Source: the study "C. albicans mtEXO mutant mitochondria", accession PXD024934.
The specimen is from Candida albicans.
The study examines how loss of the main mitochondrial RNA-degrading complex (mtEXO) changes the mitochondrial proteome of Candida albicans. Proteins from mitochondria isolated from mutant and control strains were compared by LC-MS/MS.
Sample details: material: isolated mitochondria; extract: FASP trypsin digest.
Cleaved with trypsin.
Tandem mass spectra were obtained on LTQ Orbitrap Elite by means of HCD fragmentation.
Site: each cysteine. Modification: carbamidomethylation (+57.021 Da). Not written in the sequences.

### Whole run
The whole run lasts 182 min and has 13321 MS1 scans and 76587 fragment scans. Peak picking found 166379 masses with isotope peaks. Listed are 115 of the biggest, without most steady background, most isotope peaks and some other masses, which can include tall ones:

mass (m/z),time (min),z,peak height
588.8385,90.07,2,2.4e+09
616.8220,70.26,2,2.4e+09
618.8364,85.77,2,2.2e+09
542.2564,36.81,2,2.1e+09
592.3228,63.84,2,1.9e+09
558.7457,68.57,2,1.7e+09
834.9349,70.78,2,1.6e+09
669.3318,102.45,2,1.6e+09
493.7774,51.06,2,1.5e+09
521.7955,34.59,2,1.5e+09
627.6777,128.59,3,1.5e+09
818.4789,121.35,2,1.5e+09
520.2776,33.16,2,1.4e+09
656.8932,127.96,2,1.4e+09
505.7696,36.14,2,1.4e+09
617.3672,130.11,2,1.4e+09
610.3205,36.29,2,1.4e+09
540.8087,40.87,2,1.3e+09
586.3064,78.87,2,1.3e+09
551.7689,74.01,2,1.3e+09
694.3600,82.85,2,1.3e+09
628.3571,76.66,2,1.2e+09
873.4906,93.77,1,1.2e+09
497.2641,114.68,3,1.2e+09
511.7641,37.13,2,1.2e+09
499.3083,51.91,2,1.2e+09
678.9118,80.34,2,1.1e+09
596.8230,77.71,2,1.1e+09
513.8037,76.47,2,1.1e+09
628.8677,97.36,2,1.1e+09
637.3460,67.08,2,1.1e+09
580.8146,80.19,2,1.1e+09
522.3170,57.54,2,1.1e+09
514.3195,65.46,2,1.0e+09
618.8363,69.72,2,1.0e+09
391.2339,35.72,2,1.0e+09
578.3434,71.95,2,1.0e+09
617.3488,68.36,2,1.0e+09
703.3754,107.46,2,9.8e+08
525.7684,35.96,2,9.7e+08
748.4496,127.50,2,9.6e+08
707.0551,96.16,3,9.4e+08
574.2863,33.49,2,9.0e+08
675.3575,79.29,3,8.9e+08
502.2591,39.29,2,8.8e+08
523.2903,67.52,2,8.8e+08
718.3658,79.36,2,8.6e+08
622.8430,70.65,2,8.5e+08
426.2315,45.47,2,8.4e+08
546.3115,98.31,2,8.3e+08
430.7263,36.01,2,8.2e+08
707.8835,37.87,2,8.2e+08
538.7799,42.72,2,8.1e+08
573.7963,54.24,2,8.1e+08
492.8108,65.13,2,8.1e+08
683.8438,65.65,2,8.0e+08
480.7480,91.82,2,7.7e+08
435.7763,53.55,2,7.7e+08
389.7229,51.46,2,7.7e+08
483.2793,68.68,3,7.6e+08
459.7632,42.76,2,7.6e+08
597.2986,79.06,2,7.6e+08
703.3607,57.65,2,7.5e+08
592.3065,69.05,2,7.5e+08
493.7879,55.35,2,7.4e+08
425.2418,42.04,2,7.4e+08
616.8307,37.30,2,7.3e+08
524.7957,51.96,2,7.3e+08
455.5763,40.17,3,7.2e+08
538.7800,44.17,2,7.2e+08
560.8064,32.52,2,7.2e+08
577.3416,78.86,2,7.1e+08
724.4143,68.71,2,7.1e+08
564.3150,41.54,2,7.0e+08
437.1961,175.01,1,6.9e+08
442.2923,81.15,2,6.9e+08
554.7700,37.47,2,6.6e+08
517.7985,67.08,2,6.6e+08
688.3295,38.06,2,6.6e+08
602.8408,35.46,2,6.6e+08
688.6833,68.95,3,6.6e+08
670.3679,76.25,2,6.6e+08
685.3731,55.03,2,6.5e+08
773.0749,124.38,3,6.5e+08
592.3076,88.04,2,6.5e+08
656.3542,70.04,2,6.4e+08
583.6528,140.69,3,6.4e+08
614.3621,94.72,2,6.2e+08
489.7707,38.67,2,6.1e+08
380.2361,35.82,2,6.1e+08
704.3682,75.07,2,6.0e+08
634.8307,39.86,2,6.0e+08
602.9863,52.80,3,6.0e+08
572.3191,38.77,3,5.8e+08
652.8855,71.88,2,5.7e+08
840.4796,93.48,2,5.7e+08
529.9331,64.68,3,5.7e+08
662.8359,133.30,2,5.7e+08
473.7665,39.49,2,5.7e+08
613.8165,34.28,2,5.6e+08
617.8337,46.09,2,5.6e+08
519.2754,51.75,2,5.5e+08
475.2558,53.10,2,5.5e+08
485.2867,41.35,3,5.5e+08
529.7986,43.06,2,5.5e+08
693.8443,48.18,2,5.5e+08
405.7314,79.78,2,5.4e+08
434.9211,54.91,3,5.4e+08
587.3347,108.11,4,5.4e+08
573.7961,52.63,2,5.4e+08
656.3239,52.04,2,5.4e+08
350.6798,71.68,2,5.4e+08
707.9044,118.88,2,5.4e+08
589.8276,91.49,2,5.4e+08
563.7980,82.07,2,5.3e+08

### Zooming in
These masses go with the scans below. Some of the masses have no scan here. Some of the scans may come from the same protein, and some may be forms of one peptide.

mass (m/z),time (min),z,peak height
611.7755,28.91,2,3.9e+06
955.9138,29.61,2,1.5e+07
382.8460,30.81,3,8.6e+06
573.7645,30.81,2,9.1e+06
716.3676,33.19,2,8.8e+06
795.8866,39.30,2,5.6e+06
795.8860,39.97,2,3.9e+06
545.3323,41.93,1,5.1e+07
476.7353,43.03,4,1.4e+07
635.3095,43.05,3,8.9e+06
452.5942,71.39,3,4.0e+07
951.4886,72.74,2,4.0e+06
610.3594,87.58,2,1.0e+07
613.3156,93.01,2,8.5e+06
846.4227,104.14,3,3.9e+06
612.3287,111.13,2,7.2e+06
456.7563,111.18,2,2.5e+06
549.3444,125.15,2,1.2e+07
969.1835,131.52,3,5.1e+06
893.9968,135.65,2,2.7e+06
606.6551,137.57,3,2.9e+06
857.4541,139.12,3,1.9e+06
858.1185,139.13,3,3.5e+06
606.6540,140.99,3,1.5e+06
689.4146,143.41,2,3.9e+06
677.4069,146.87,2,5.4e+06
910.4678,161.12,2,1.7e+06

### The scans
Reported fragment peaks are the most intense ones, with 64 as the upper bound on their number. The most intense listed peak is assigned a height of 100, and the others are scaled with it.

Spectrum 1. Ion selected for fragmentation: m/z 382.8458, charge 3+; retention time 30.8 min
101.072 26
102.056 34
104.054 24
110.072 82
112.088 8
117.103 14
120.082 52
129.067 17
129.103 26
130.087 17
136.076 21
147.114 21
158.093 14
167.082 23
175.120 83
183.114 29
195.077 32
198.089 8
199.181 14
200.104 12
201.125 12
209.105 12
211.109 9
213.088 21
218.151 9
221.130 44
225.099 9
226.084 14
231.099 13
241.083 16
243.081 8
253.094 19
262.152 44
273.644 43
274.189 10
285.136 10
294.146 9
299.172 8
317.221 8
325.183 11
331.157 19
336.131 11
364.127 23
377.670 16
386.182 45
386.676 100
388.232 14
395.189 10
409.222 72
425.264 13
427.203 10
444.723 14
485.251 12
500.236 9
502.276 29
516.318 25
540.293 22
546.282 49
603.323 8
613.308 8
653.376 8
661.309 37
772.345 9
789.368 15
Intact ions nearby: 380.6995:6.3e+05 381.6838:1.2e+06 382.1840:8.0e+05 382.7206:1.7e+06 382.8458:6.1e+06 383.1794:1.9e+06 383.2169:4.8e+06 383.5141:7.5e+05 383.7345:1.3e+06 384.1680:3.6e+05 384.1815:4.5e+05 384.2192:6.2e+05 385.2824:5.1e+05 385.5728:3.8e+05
Matched peaks:
ion	m/z
y1	175.120
y2	262.152
y3	409.222
y4	546.282
y4 2+	273.644
y5	661.309
y5 2+	331.157
y6	789.368
y6 2+	395.189
y7 2+	444.723
y1-NH3	158.093
y6-NH3	772.345
y6-H2O 2+	386.182
y6-NH3 2+	386.676
y8-H2O 2+	500.236
b2-H2O	241.083
a1	102.056
a2	231.099
internal-DH-CO	225.099
internal-DH	253.094
internal-HF	285.136
immonium Q	101.072
immonium H	110.072
immonium R-NH3	112.088
immonium F	120.082
Match: EEVQDHFSR
How sure: near certain
Competing matches: none in contention
From: mRNA-binding protein (NPL3, A0A1D8PFV4)

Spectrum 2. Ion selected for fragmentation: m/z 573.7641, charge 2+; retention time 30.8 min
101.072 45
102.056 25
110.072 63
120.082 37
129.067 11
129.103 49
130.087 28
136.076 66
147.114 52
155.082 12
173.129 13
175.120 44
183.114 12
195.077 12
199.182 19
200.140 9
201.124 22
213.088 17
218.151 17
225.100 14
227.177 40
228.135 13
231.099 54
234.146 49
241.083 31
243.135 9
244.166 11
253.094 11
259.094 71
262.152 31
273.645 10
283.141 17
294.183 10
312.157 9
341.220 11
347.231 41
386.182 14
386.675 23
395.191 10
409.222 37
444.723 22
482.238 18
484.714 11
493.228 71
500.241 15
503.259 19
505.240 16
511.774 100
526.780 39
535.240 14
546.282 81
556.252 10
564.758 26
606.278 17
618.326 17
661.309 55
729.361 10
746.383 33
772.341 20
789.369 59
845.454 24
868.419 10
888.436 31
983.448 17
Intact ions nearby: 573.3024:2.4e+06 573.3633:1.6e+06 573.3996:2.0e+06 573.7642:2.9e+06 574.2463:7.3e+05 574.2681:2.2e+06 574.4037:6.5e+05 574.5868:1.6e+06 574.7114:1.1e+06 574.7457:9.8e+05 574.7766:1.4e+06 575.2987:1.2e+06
Same neutral mass as scan 1, in a different charge state and at about the same time. The peaks in common include scan 1's y2, y3, y4, y4 2+, y5, y6, y6 2+ and y7 2+.
Matched peaks:
ion	m/z
y1	175.120
y2	262.152
y3	409.222
y4	546.282
y4 2+	273.645
y5	661.309
y6	789.369
y6 2+	395.191
y7	888.436
y7 2+	444.723
b2	259.094
y6-NH3	772.341
y6-H2O 2+	386.182
y6-NH3 2+	386.675
y8-H2O 2+	500.241
b2-H2O	241.083
a1	102.056
a2	231.099
precursor-H2O 2+	564.758
internal-VQ-CO	200.140
internal-DH-CO	225.100
internal-VQ	228.135
internal-DH	253.094
immonium Q	101.072
immonium H	110.072
immonium F	120.082
Match: EEVQDHFSR
How sure: near certain
Competing matches: none in contention
From: mRNA-binding protein (NPL3, A0A1D8PFV4)

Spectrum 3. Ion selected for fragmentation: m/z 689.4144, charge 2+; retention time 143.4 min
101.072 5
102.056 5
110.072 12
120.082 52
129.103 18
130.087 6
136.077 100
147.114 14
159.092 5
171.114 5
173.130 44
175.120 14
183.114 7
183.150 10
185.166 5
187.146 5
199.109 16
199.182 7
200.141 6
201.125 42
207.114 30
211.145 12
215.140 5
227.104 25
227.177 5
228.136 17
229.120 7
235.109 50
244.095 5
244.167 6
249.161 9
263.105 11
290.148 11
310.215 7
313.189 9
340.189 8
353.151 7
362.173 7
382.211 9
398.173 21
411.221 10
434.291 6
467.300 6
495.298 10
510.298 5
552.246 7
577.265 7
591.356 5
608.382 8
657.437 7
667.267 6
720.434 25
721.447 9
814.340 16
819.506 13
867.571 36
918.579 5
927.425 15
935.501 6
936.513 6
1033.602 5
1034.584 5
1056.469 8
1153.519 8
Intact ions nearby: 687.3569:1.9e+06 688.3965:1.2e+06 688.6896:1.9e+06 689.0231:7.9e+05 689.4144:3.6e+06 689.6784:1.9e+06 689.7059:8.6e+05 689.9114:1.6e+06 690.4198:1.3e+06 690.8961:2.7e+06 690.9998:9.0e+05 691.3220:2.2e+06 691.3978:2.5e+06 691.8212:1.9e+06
Matched peaks:
ion	m/z
y1	147.114
y6	657.437
y8	867.571
y8 2+	434.291
b2	235.109
b3	398.173
y1-H2O	129.103
y1-NH3	130.087
a2	207.114
internal-PLGN	382.211
internal-PLGNI	495.298
internal-PLGNIL	608.382
immonium Y	136.077
Match: AYYLPLGNILIK
How sure: very likely
Competing matches: none in contention
From: Derlin (CAALFM_CR10810CA, A0A1D8PUC4)

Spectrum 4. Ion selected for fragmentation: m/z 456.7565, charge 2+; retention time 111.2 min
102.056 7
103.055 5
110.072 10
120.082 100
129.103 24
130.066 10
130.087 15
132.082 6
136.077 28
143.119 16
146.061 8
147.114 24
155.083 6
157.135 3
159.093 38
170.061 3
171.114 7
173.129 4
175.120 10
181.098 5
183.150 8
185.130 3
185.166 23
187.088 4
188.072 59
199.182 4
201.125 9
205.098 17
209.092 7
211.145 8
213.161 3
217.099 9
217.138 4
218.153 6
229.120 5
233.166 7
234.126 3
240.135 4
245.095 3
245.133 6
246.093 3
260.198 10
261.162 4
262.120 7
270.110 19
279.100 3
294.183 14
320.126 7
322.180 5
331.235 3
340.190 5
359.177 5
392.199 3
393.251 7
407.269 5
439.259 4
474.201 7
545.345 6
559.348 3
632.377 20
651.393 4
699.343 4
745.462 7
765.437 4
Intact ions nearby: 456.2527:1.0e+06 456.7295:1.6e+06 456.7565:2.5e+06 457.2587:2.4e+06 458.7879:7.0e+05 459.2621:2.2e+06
Matched peaks:
ion	m/z
y1	147.114
y2	260.198
y3	407.269
y5	651.393
y6	765.437
b2	262.120
y1-H2O	129.103
y1-NH3	130.087
b2-NH3	245.095
a2	234.126
internal-NML	359.177
internal-MLF	392.199
immonium F	120.082
Match: FNMLFIK
How sure: near certain
Competing matches: none in contention
From: Uncharacterized protein (CAALFM_C702610CA, A0A1D8PR55)

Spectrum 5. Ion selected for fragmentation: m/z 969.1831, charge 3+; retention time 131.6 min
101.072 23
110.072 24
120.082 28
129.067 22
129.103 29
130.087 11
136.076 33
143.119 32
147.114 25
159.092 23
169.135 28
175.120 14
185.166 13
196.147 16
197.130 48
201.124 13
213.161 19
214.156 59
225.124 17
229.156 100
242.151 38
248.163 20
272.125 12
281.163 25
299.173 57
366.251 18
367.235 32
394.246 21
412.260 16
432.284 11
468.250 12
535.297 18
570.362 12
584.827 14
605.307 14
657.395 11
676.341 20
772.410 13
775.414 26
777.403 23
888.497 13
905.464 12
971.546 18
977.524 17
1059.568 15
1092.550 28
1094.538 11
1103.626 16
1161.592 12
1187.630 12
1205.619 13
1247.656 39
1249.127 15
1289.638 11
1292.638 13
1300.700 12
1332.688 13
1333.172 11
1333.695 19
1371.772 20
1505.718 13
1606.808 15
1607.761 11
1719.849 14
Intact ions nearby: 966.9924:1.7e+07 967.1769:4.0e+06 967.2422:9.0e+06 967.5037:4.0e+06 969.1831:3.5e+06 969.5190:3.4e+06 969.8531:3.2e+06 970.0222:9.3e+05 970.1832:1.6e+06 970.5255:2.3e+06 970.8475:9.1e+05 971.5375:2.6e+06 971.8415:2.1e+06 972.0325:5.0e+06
Matched peaks:
ion	m/z
y1	147.114
y2	248.163
y4	432.284
y5 2+	281.163
y7	777.403
y9	977.524
y10	1092.550
y11	1205.619
y12	1333.695
y15	1606.808
y24 2+	1247.656
y26 2+	1332.688
b2	242.151
b3	299.173
b4	412.260
y1-H2O	129.103
y1-NH3	130.087
y11-H2O	1187.630
b2-NH3	225.124
b4-H2O	394.246
b11-H2O 2+	535.297
b12-H2O 2+	584.827
a1	101.072
a2	214.156
internal-PV-CO	169.135
internal-VL-CO	185.166
internal-PV	197.130
internal-SL	201.124
internal-VL	213.161
internal-VGD	272.125
internal-GIPV	367.235
internal-PVVGD	468.250
internal-PVVGDH	605.307
immonium H	110.072
Match: QIGIPVVGDHAVLTGDQIDSLSEEALTK
How sure: near certain
Competing matches: none in contention
From: Calcium-transporting ATPase (PMR1, A0A1D8PQK6)

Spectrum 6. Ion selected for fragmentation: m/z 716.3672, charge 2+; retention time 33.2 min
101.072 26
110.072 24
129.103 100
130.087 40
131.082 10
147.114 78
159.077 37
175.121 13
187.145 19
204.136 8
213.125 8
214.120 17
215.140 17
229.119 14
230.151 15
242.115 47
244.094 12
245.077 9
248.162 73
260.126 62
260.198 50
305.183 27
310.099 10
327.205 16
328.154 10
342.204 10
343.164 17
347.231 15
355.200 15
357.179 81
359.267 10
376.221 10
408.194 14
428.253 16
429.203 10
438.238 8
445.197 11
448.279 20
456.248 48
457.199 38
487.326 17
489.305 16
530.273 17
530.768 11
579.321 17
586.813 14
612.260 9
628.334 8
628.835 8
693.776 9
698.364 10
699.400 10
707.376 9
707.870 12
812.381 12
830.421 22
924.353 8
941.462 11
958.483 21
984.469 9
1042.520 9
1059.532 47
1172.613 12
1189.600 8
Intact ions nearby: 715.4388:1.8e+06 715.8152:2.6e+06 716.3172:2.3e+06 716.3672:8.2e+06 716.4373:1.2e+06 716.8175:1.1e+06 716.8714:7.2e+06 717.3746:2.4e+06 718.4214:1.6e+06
Matched peaks:
ion	m/z
y1	147.114
y2	248.162
y3	347.231
y4	448.279
y5	579.321
y7	830.421
y8	958.483
y9	1059.532
y9 2+	530.273
y10	1172.613
y10 2+	586.813
b2	159.077
b3	260.126
b9	984.469
y1-H2O	129.103
y1-NH3	130.087
y2-H2O	230.151
y6-H2O	698.364
y8-NH3	941.462
y11-H2O 2+	628.334
b3-H2O	242.115
b4-H2O	355.200
b5-H2O	456.248
a2	131.082
internal-TL-CO	187.145
internal-TL	215.140
immonium Q	101.072
immonium H	110.072
y11-H2O 2+ isotope	628.835
Match: TGTLTQNHMTVTK
How sure: near certain
Competing matches: none in contention
From: Calcium-transporting ATPase (PMR1, A0A1D8PQK6)

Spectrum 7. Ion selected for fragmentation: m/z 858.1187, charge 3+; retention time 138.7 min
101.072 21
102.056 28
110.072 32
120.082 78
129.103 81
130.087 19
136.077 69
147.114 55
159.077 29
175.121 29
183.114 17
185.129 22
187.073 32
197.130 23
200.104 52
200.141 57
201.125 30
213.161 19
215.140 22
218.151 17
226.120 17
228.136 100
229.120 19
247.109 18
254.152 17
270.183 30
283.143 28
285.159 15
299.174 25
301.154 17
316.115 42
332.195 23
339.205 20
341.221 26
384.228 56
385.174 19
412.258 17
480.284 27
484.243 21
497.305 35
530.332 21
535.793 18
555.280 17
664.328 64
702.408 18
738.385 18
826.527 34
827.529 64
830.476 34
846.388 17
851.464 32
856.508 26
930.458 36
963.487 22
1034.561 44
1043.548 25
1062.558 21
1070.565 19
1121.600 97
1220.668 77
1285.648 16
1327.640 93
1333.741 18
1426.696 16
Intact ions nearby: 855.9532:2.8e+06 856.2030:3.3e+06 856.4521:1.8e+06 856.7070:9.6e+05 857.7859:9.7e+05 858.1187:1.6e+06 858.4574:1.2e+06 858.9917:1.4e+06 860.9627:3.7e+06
Matched peaks:
ion	m/z
y1	175.121
y7	846.388
y12	1327.640
y12 2+	664.328
y13	1426.696
b2	159.077
immonium Q	101.072
immonium H	110.072
immonium F	120.082
Match: TGSTSSVLAQVLVPGDLVHFSQGDR via the M+2 peak
How sure: toss-up
Competing matches: none in contention
From: Calcium-transporting ATPase (PMR1, A0A1D8PQK6), if the peptide is right

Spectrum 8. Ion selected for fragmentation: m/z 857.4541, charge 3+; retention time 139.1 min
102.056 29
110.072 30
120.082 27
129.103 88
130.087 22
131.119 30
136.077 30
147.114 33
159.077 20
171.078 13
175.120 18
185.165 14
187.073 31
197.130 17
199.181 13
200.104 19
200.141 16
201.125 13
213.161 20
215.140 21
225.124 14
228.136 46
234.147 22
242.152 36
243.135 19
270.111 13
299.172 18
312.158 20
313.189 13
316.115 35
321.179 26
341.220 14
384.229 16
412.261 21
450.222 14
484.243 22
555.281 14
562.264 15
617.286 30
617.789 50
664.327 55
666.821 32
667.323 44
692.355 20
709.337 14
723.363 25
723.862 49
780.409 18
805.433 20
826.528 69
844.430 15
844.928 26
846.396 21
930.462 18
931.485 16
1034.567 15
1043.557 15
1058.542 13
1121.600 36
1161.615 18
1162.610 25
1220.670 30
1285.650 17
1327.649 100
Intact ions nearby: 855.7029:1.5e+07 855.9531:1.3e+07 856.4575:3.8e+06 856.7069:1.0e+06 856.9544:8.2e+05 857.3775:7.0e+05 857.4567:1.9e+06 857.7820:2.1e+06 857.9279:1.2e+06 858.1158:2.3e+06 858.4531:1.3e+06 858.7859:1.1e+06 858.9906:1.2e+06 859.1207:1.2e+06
Matched peaks:
ion	m/z
y1	175.120
y5	562.264
y6	709.337
y7	846.396
y9	1058.542
y12	1327.649
y12 2+	664.327
b2	159.077
immonium H	110.072
immonium F	120.082
Match: TGSTSSVLAQVLVPGDLVHFSQGDR
How sure: very likely
Competing matches: none in contention
From: Calcium-transporting ATPase (PMR1, A0A1D8PQK6)

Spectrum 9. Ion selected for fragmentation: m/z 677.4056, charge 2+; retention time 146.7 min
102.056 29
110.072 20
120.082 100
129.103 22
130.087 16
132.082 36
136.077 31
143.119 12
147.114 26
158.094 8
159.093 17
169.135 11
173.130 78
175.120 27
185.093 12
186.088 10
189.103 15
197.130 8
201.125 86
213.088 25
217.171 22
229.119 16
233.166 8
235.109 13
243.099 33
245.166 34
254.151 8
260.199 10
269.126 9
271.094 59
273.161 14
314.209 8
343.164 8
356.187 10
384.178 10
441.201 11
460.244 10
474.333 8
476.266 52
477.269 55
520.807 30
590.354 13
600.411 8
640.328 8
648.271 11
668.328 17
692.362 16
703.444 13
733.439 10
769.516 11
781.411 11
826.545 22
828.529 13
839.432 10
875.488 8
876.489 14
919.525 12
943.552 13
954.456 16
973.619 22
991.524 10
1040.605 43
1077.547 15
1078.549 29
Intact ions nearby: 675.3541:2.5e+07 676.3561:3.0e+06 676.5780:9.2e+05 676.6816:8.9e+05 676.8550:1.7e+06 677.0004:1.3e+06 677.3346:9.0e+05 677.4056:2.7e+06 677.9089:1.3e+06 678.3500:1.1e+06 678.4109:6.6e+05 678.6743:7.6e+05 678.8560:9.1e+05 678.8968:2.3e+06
Matched peaks:
ion	m/z
y1	147.114
y2	260.199
y5	600.411
y7	828.529
y8	943.552
y9	1040.605
y9 2+	520.807
b2	201.125
b3	314.209
y1-H2O	129.103
y1-NH3	130.087
a2	173.130
internal-IDN	343.164
internal-PDID	441.201
internal-PDIDNL	668.328
Match: SIIPDIDNLLIK
How sure: near certain
Competing matches: none in contention
From: ADP-ribosylation factor GTPase-activating protein (AGE1, A0A1D8PD25)

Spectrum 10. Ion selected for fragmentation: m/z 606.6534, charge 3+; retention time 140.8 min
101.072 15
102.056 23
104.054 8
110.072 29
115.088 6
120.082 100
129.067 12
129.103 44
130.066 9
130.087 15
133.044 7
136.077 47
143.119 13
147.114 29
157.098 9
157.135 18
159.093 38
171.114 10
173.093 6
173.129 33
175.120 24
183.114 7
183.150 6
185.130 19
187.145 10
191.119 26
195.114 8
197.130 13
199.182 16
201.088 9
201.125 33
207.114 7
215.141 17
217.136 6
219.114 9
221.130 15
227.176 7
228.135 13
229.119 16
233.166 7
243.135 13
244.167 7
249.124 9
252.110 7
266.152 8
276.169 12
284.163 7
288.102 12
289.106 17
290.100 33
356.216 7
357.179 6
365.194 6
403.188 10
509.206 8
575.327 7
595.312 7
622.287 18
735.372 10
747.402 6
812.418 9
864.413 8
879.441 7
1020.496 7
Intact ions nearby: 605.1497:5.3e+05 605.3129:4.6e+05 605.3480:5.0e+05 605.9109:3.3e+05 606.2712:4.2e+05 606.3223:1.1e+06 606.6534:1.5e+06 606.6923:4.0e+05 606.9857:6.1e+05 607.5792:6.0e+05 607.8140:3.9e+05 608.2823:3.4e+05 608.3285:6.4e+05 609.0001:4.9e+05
Matched peaks:
ion	m/z
y1	147.114
y4	509.206
y5	622.287
y1-H2O	129.103
y1-NH3	130.087
a2	183.150
immonium E	102.056
immonium C(cam)	133.044
Match: LPSVETLGSVNVICSDK
How sure: toss-up
Competing matches: none in contention
From: Calcium-transporting ATPase (PMR1, A0A1D8PQK6), if the peptide is right

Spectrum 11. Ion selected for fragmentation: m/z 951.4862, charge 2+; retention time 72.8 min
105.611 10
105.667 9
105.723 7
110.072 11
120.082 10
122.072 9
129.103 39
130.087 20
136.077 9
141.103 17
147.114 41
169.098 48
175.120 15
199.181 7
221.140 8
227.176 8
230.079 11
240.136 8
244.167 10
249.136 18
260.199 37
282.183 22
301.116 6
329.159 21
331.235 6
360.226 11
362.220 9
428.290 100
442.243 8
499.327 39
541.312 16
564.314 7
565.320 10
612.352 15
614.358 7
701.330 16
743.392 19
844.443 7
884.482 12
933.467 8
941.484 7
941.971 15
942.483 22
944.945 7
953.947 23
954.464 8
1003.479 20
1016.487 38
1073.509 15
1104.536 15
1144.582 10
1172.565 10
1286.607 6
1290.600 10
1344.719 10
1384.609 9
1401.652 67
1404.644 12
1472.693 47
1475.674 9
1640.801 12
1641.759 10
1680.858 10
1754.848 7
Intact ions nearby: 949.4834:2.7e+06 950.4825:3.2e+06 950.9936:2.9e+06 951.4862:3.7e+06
Matched peaks:
ion	m/z
y1	147.114
y2	260.199
y3	331.235
y4	428.290
y5	499.327
y6	614.358
y9	884.482
b3	329.159
b4	442.243
b5	541.312
b6	612.352
b7	743.392
b8	844.443
b10	1016.487
b11	1073.509
b12	1172.565
b13	1286.607
b14	1401.652
b14 2+	701.330
b15	1472.693
b17	1640.801
y1-H2O	129.103
y1-NH3	130.087
b14-NH3	1384.609
a12	1144.582
precursor-H2O 2+	941.484
precursor-NH3 2+	941.971
internal-AP-CO	141.103
internal-AP	169.098
internal-ND	230.079
internal-APA	240.136
internal-PAL	282.183
internal-NDA	301.116
Match: RGDIVAMTGDGVNDAPALK via the M+2 peak
How sure: near certain
Competing matches: none in contention
From: Calcium-transporting ATPase (PMR1, A0A1D8PQK6)

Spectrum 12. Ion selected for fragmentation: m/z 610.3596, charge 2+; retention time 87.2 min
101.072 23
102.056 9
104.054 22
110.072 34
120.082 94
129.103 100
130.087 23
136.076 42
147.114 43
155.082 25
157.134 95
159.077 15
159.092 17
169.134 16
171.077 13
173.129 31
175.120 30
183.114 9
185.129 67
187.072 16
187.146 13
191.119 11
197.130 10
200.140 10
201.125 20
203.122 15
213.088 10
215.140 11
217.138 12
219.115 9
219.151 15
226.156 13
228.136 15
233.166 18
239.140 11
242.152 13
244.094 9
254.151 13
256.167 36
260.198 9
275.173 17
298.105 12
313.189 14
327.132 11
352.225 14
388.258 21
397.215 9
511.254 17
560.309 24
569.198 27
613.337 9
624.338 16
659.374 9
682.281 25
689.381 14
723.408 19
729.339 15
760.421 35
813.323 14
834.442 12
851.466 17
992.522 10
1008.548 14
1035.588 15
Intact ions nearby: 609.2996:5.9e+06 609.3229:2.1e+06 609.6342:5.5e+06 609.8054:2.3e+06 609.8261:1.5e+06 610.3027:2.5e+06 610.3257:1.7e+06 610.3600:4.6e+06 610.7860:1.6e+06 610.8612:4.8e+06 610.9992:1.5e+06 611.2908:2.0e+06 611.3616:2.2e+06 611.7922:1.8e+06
Matched peaks:
ion	m/z
y1	147.114
y4	511.254
y5	624.338
y6	723.408
y7	851.466
y9	1035.588
b2	185.129
b3	256.167
y1-H2O	129.103
y1-NH3	130.087
y7-NH3	834.442
a2	157.134
internal-ALQ	313.189
immonium Q	101.072
immonium Y	136.076
Match: AIALQVINSYK
How sure: near certain
Competing matches: none in contention
From: Derlin (CAALFM_CR10810CA, A0A1D8PUC4)
Further peaks fit a co-eluting peptide: DSNHDLMPGVTVGDIGAK (3+), giving y3 275.173, y4 388.258, y6 560.309, b5 569.198, y7 659.374, b6 682.281, y8 760.421, b7 813.323

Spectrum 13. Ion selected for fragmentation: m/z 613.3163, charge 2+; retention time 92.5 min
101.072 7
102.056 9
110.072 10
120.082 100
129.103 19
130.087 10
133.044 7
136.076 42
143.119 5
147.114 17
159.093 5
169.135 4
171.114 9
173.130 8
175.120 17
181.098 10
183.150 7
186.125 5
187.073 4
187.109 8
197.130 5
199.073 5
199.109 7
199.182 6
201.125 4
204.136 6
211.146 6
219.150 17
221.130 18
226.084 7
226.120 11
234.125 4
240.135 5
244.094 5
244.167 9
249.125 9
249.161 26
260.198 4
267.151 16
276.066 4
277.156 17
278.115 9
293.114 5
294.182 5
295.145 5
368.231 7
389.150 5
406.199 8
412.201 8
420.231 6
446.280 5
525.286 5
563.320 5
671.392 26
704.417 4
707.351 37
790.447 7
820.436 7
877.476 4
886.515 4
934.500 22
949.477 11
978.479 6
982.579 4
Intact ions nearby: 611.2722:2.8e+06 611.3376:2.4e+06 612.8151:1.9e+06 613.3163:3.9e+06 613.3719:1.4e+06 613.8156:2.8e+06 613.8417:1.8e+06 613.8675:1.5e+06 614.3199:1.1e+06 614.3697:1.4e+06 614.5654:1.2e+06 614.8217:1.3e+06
Matched peaks:
ion	m/z
y1	175.120
y6	707.351
y7	820.436
y8	949.477
b2	277.156
b3	406.199
a2	249.161
immonium E	102.056
immonium F	120.082
immonium Y	136.076
Match: LYELPFSSNR
How sure: very likely
Competing matches: none in contention
From: Calcium-transporting ATPase (PMR1, A0A1D8PQK6)

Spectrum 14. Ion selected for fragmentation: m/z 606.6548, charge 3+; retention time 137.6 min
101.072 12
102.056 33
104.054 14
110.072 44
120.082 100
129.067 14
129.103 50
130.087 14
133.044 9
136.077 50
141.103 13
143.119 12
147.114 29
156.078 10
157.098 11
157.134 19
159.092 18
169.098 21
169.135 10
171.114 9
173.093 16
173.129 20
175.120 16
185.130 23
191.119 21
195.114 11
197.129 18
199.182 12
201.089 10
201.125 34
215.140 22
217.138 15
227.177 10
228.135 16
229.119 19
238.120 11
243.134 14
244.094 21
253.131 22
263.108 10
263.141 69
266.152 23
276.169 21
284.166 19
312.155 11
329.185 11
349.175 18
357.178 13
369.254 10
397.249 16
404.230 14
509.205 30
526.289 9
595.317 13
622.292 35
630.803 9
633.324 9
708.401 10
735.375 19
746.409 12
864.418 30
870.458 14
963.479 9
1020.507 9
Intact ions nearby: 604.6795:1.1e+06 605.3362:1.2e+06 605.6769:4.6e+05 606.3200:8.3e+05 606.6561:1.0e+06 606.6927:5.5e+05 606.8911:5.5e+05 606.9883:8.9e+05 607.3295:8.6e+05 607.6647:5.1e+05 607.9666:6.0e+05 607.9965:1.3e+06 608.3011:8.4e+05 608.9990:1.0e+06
Matched peaks:
ion	m/z
y1	147.114
y3	349.175
y4	509.205
y5	622.292
b4	397.249
b5	526.289
y1-H2O	129.103
y1-NH3	130.087
a4	369.254
immonium E	102.056
immonium C(cam)	133.044
Match: LPSVETLGSVNVICSDK
How sure: very likely
Competing matches: none in contention
From: Calcium-transporting ATPase (PMR1, A0A1D8PQK6)

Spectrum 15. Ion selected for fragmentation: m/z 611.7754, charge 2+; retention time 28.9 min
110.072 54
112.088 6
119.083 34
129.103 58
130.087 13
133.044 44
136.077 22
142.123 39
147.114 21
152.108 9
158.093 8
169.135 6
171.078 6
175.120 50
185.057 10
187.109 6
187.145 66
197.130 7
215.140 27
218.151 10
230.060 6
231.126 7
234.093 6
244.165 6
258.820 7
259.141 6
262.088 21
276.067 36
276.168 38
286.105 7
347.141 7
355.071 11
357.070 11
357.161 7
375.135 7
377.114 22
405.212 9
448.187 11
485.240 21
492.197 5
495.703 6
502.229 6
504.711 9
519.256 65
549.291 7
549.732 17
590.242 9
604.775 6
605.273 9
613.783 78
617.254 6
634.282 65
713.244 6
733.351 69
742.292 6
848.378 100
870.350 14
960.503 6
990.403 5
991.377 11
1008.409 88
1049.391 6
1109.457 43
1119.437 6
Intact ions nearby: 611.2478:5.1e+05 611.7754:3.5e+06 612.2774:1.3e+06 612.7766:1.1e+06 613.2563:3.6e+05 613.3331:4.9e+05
Matched peaks:
ion	m/z
y1	175.120
y2	276.168
y3	405.212
y4	519.256
y5	634.282
y6	733.351
y7	848.378
y8	1008.409
y8 2+	504.711
y9	1109.457
b2	215.140
y1-NH3	158.093
y2-NH3	259.141
y4-NH3	502.229
y5-NH3	617.254
y8-H2O	990.403
y8-NH3	991.377
y8-H2O 2+	495.703
b2-H2O	197.130
b3-H2O	357.161
a2	187.145
internal-TC-CO	234.093
internal-TC	262.088
internal-CD	276.067
internal-CDV	375.135
internal-TCD	377.114
immonium R-NH3	112.088
immonium C(cam)	133.044
Match: ITCDVDNETR
How sure: near certain
Competing matches: none in contention
From: ADP-ribosylation factor GTPase-activating protein (AGE1, A0A1D8PD25)

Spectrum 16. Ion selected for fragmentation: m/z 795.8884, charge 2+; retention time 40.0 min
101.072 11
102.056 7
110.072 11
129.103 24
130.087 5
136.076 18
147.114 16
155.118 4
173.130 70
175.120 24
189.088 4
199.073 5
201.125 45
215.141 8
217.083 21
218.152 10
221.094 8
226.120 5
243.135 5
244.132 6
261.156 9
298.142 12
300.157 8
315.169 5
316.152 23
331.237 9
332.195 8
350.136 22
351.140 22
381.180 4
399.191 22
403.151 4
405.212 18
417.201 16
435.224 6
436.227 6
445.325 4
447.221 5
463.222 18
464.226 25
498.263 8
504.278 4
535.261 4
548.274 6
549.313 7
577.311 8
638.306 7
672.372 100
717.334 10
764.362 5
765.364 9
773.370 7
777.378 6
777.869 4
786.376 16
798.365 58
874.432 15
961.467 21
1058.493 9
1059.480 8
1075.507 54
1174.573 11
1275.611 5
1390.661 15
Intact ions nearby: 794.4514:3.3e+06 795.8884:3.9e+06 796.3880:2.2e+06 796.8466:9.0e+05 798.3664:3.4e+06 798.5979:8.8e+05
Matched peaks:
ion	m/z
y1	175.120
y3	405.212
y4	504.278
y6	672.372
y8	874.432
y9	961.467
y10	1075.507
y11	1174.573
y13	1390.661
b2	201.125
b3	316.152
b4	417.201
b3-H2O	298.142
b4-H2O	399.191
b5-H2O	498.263
a2	173.130
internal-DT-CO	189.088
internal-DT-H2O	199.073
internal-DT	217.083
internal-TVN	315.169
immonium E	102.056
Match: TVDTVNSSDPAVTER
How sure: near certain
Competing matches: none in contention
From: Calcium-transporting ATPase (PMR1, A0A1D8PQK6)

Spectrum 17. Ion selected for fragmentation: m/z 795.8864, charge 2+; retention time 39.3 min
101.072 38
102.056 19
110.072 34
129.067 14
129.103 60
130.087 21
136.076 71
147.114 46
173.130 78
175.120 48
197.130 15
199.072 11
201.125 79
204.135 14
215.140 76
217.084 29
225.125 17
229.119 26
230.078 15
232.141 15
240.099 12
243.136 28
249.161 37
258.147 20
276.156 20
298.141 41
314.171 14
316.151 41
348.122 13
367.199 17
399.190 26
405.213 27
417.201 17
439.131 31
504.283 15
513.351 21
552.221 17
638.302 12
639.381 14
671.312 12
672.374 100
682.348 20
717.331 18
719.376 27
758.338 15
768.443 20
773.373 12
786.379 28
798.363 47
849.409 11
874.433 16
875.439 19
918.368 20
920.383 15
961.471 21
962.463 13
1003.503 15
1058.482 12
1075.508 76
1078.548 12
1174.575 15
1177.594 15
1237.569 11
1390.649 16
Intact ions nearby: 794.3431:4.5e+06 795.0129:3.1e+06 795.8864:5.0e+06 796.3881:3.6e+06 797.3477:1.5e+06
Same precursor as scan 16. Recurring here: that scan's y3, y4, y6, y8, y9, y10, y11 and y13.
Matched peaks:
ion	m/z
y1	175.120
y3	405.213
y4	504.283
y6	672.374
y8	874.433
y9	961.471
y10	1075.508
y11	1174.575
y13	1390.649
b2	201.125
b3	316.151
b4	417.201
y10-NH3	1058.482
b3-H2O	298.141
b4-H2O	399.190
b8-H2O	786.379
a2	173.130
immonium E	102.056
Match: TVDTVNSSDPAVTER
How sure: near certain
Competing matches: none in contention
From: Calcium-transporting ATPase (PMR1, A0A1D8PQK6)

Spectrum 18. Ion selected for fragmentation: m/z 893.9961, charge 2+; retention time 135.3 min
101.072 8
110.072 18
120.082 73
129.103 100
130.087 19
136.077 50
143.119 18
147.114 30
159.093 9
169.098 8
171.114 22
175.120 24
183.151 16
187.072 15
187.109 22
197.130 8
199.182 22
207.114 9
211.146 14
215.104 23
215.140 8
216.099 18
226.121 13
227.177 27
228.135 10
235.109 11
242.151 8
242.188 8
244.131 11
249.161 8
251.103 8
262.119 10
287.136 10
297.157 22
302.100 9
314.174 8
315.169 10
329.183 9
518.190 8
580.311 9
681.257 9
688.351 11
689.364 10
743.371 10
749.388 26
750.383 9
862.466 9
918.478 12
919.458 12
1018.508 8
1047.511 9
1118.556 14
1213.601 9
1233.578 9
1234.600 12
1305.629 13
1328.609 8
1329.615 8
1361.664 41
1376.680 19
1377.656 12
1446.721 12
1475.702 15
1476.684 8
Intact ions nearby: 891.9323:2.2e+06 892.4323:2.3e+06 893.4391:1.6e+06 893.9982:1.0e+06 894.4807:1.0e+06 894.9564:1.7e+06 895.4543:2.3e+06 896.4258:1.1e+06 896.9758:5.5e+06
Matched peaks:
ion	m/z
y1	147.114
y5	689.364
y8	918.478
y9	1047.511
y10	1118.556
y13	1446.721
b2	227.177
y1-H2O	129.103
y1-NH3	130.087
y2-H2O	242.188
y6-NH3	743.371
a2	199.182
immonium Q	101.072
immonium W	159.093
Match: LLITNLAEGTAWQDIK via the M+1 peak
How sure: very likely
Competing matches: none in contention
From: mRNA-binding protein (NPL3, A0A1D8PFV4)

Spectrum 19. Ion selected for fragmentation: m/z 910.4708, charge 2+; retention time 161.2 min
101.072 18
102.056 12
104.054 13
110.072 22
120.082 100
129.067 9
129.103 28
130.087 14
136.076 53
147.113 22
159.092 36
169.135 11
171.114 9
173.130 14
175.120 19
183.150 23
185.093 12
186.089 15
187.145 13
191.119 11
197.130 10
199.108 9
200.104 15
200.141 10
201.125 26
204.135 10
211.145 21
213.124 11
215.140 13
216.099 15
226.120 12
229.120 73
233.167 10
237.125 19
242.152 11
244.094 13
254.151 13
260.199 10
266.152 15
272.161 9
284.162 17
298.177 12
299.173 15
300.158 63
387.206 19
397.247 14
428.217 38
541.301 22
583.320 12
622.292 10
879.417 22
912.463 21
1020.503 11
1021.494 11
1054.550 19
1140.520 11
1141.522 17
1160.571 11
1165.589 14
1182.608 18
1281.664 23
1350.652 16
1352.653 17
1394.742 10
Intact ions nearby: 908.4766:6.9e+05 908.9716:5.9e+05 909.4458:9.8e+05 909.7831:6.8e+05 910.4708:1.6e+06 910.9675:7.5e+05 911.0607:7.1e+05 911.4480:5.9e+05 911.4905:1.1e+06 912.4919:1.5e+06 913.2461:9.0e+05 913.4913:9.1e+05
Matched peaks:
ion	m/z
y1	147.113
y5	622.292
y9	1021.494
b2	211.145
b3	298.177
b4	397.247
y1-H2O	129.103
y1-NH3	130.087
a2	183.150
immonium E	102.056
Match: LPSVETLGSVNVICSDK via the M+2 peak
How sure: long shot
Competing matches: LPSVETLGSVN(deam)VICSDK via the M+1 peak, long shot
Either deamidation, or the instrument picked a heavier isotope.
From: Calcium-transporting ATPase (PMR1, A0A1D8PQK6), if the peptide is right

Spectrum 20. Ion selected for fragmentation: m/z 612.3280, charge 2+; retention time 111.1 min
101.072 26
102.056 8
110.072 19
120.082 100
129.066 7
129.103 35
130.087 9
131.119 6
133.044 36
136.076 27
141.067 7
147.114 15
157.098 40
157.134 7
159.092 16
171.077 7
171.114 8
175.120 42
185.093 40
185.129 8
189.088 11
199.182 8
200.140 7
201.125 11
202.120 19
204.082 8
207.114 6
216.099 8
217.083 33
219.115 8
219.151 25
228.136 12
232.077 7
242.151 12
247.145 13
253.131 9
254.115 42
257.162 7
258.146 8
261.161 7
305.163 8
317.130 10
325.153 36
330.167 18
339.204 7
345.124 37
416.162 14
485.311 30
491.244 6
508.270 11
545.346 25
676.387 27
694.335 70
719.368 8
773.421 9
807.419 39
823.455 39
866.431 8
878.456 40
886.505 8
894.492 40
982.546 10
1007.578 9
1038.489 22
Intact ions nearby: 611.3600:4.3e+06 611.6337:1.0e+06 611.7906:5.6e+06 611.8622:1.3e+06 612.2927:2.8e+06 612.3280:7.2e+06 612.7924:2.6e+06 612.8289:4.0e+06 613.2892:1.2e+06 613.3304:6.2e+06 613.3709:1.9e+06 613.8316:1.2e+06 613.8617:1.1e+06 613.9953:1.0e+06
Matched peaks:
ion	m/z
y1	175.120
y5	545.346
y6	676.387
y7	823.455
y8	894.492
y9	1007.578
b2	217.083
b3	330.167
y2-NH3	257.162
a2	189.088
immonium F	120.082
Match: TDIAFMGTLVR
How sure: near certain
Competing matches: none in contention
From: Calcium-transporting ATPase (PMR1, A0A1D8PQK6)

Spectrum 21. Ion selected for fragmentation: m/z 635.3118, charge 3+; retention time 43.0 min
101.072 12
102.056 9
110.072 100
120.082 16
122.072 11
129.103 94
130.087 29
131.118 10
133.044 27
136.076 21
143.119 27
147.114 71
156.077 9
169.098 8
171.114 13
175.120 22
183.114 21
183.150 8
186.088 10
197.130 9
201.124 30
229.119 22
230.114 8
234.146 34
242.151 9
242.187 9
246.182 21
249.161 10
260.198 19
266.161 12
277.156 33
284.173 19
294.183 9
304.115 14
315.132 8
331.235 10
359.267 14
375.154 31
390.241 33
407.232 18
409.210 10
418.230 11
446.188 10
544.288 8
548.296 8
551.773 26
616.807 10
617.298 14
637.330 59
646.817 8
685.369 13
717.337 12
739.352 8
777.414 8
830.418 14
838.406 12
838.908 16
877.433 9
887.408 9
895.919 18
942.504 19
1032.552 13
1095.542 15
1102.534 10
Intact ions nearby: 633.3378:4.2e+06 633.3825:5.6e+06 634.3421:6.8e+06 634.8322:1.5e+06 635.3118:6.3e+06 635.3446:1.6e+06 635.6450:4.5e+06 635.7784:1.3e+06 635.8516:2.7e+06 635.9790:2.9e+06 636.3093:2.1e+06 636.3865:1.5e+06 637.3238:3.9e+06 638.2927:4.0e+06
Matched peaks:
ion	m/z
y1	147.114
y2	284.173
y6	717.337
y7	830.418
y9	1095.542
y10 2+	616.807
y14 2+	838.406
y15 2+	895.919
b2	229.119
y1-H2O	129.103
y1-NH3	130.087
y2-H2O	266.161
y15-NH3 2+	887.408
a2	201.124
immonium Q	101.072
immonium H	110.072
y14 2+ isotope	838.908
Match: LDDNTLHHQLTSNMHK
How sure: near certain
Competing matches: none in contention
From: Calcium-transporting ATPase (PMR1, A0A1D8PQK6)

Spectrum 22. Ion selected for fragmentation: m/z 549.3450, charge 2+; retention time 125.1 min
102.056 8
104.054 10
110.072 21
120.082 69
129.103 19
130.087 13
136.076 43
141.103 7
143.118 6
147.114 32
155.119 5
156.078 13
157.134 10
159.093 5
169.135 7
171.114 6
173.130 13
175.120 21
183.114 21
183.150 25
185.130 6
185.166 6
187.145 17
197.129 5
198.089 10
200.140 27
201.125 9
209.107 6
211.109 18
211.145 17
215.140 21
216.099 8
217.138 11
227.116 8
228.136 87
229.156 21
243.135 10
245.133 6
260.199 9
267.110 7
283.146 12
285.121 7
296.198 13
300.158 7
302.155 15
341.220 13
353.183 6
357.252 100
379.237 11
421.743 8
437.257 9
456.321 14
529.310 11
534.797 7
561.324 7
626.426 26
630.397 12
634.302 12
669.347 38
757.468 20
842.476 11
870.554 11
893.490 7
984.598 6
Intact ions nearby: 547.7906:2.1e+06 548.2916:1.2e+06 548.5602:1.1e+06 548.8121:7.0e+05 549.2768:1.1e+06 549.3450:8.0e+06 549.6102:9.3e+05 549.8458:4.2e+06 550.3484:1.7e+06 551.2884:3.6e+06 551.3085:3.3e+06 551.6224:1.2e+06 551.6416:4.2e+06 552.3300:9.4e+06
Matched peaks:
ion	m/z
y1	147.114
y2	260.199
y3	357.252
y4	456.321
y6	626.426
y7	757.468
y7 2+	379.237
y8	870.554
y9	984.598
b2	228.136
b3	341.220
y1-H2O	129.103
y1-NH3	130.087
b2-NH3	211.109
a2	200.140
internal-LMG	302.155
immonium M	104.054
Match: INLMGIVPIK
How sure: near certain
Competing matches: none in contention
From: Derlin (CAALFM_CR10810CA, A0A1D8PUC4)

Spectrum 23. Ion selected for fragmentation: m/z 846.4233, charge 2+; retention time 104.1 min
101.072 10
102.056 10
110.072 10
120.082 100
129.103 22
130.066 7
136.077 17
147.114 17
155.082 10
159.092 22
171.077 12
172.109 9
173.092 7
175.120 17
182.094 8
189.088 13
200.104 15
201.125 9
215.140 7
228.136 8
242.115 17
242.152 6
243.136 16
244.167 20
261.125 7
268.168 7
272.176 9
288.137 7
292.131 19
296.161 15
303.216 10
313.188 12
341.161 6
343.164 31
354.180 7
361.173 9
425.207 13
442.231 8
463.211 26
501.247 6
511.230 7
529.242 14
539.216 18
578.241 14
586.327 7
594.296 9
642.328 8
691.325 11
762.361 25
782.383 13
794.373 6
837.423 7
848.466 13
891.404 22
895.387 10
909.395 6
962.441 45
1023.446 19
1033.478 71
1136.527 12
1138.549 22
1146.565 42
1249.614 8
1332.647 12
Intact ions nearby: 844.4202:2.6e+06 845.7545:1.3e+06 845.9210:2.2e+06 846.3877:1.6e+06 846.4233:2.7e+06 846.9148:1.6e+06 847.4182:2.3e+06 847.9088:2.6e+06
Matched peaks:
ion	m/z
y1	147.114
y5	594.296
y7	794.373
y8	909.395
y9	1023.446
y10	1136.527
y11	1249.614
b2	200.104
b3	313.188
b4	442.231
y1-H2O	129.103
b2-H2O	182.094
b3-NH3	296.161
b4-NH3	425.207
a1	101.072
a2	172.109
internal-LND	343.164
immonium E	102.056
immonium F	120.082
Match: QALELLNDAEFNGEK via the M+1 peak
How sure: near certain
Competing matches: none in contention
From: mRNA-binding protein (NPL3, A0A1D8PFV4)

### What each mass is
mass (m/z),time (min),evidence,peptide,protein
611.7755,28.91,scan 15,ITCDVDNETR,AGE1
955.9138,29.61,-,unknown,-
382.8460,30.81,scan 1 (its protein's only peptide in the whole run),EEVQDHFSR,NPL3 (rests on one peptide)
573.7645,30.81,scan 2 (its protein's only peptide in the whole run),EEVQDHFSR,NPL3 (rests on one peptide)
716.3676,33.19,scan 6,TGTLTQNHMTVTK,PMR1
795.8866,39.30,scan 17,TVDTVNSSDPAVTER,PMR1
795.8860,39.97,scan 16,TVDTVNSSDPAVTER,PMR1
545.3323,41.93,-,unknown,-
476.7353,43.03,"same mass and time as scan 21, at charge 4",LDDNTLHHQLTSNMHK,PMR1
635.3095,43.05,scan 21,LDDNTLHHQLTSNMHK,PMR1
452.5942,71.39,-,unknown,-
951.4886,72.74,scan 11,RGDIVAMTGDGVNDAPALK via the M+2 peak,PMR1
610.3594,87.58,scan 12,AIALQVINSYK,Derlin (A0A1D8PUC4)
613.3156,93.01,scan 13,LYELPFSSNR,PMR1
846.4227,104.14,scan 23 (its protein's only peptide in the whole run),QALELLNDAEFNGEK via the M+1 peak,NPL3 (rests on one peptide)
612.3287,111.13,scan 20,TDIAFMGTLVR,PMR1
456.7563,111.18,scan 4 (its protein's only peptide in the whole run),FNMLFIK,Uncharacterized protein (A0A1D8PR55) (rests on one peptide)
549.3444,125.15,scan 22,INLMGIVPIK,Derlin (A0A1D8PUC4)
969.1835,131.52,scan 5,QIGIPVVGDHAVLTGDQIDSLSEEALTK,PMR1
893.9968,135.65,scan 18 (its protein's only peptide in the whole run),LLITNLAEGTAWQDIK via the M+1 peak,NPL3 (rests on one peptide)
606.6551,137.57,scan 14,LPSVETLGSVNVICSDK,PMR1
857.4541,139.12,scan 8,TGSTSSVLAQVLVPGDLVHFSQGDR,PMR1
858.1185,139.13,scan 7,TGSTSSVLAQVLVPGDLVHFSQGDR via the M+2 peak (uncertain),"PMR1, if the peptide is right"
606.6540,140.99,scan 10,LPSVETLGSVNVICSDK (uncertain),"PMR1, if the peptide is right"
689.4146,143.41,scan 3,AYYLPLGNILIK,Derlin (A0A1D8PUC4)
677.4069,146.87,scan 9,SIIPDIDNLLIK,AGE1
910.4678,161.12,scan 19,LPSVETLGSVNVICSDK via the M+2 peak (only a guess),"PMR1, if the peptide is right"

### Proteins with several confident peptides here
- Scans 1, 2, 18 and 23: 3 peptides of mRNA-binding protein (NPL3, A0A1D8PFV4). These scans cover residues 23-31, 57-71 and 90-105 of its 286 residues.
- Scans 3, 12 and 22: 3 peptides of Derlin (CAALFM_CR10810CA, A0A1D8PUC4). These scans cover residues 68-78 and 175-196 of its 331 residues.
- Scans 5, 6, 8, 11, 13, 14, 16, 17, 20 and 21: 9 peptides of Calcium-transporting ATPase (PMR1, A0A1D8PQK6). These scans cover residues 144-168, 198-223, 334-363, 383-398, 446-455, 587-614 and 640-658 of its 917 residues. Scans 7, 10 and 19 may belong here too.
- Scans 9 and 15: 2 peptides of ADP-ribosylation factor GTPase-activating protein (AGE1, A0A1D8PD25). These scans cover residues 809-818 and 833-844 of its 958 residues.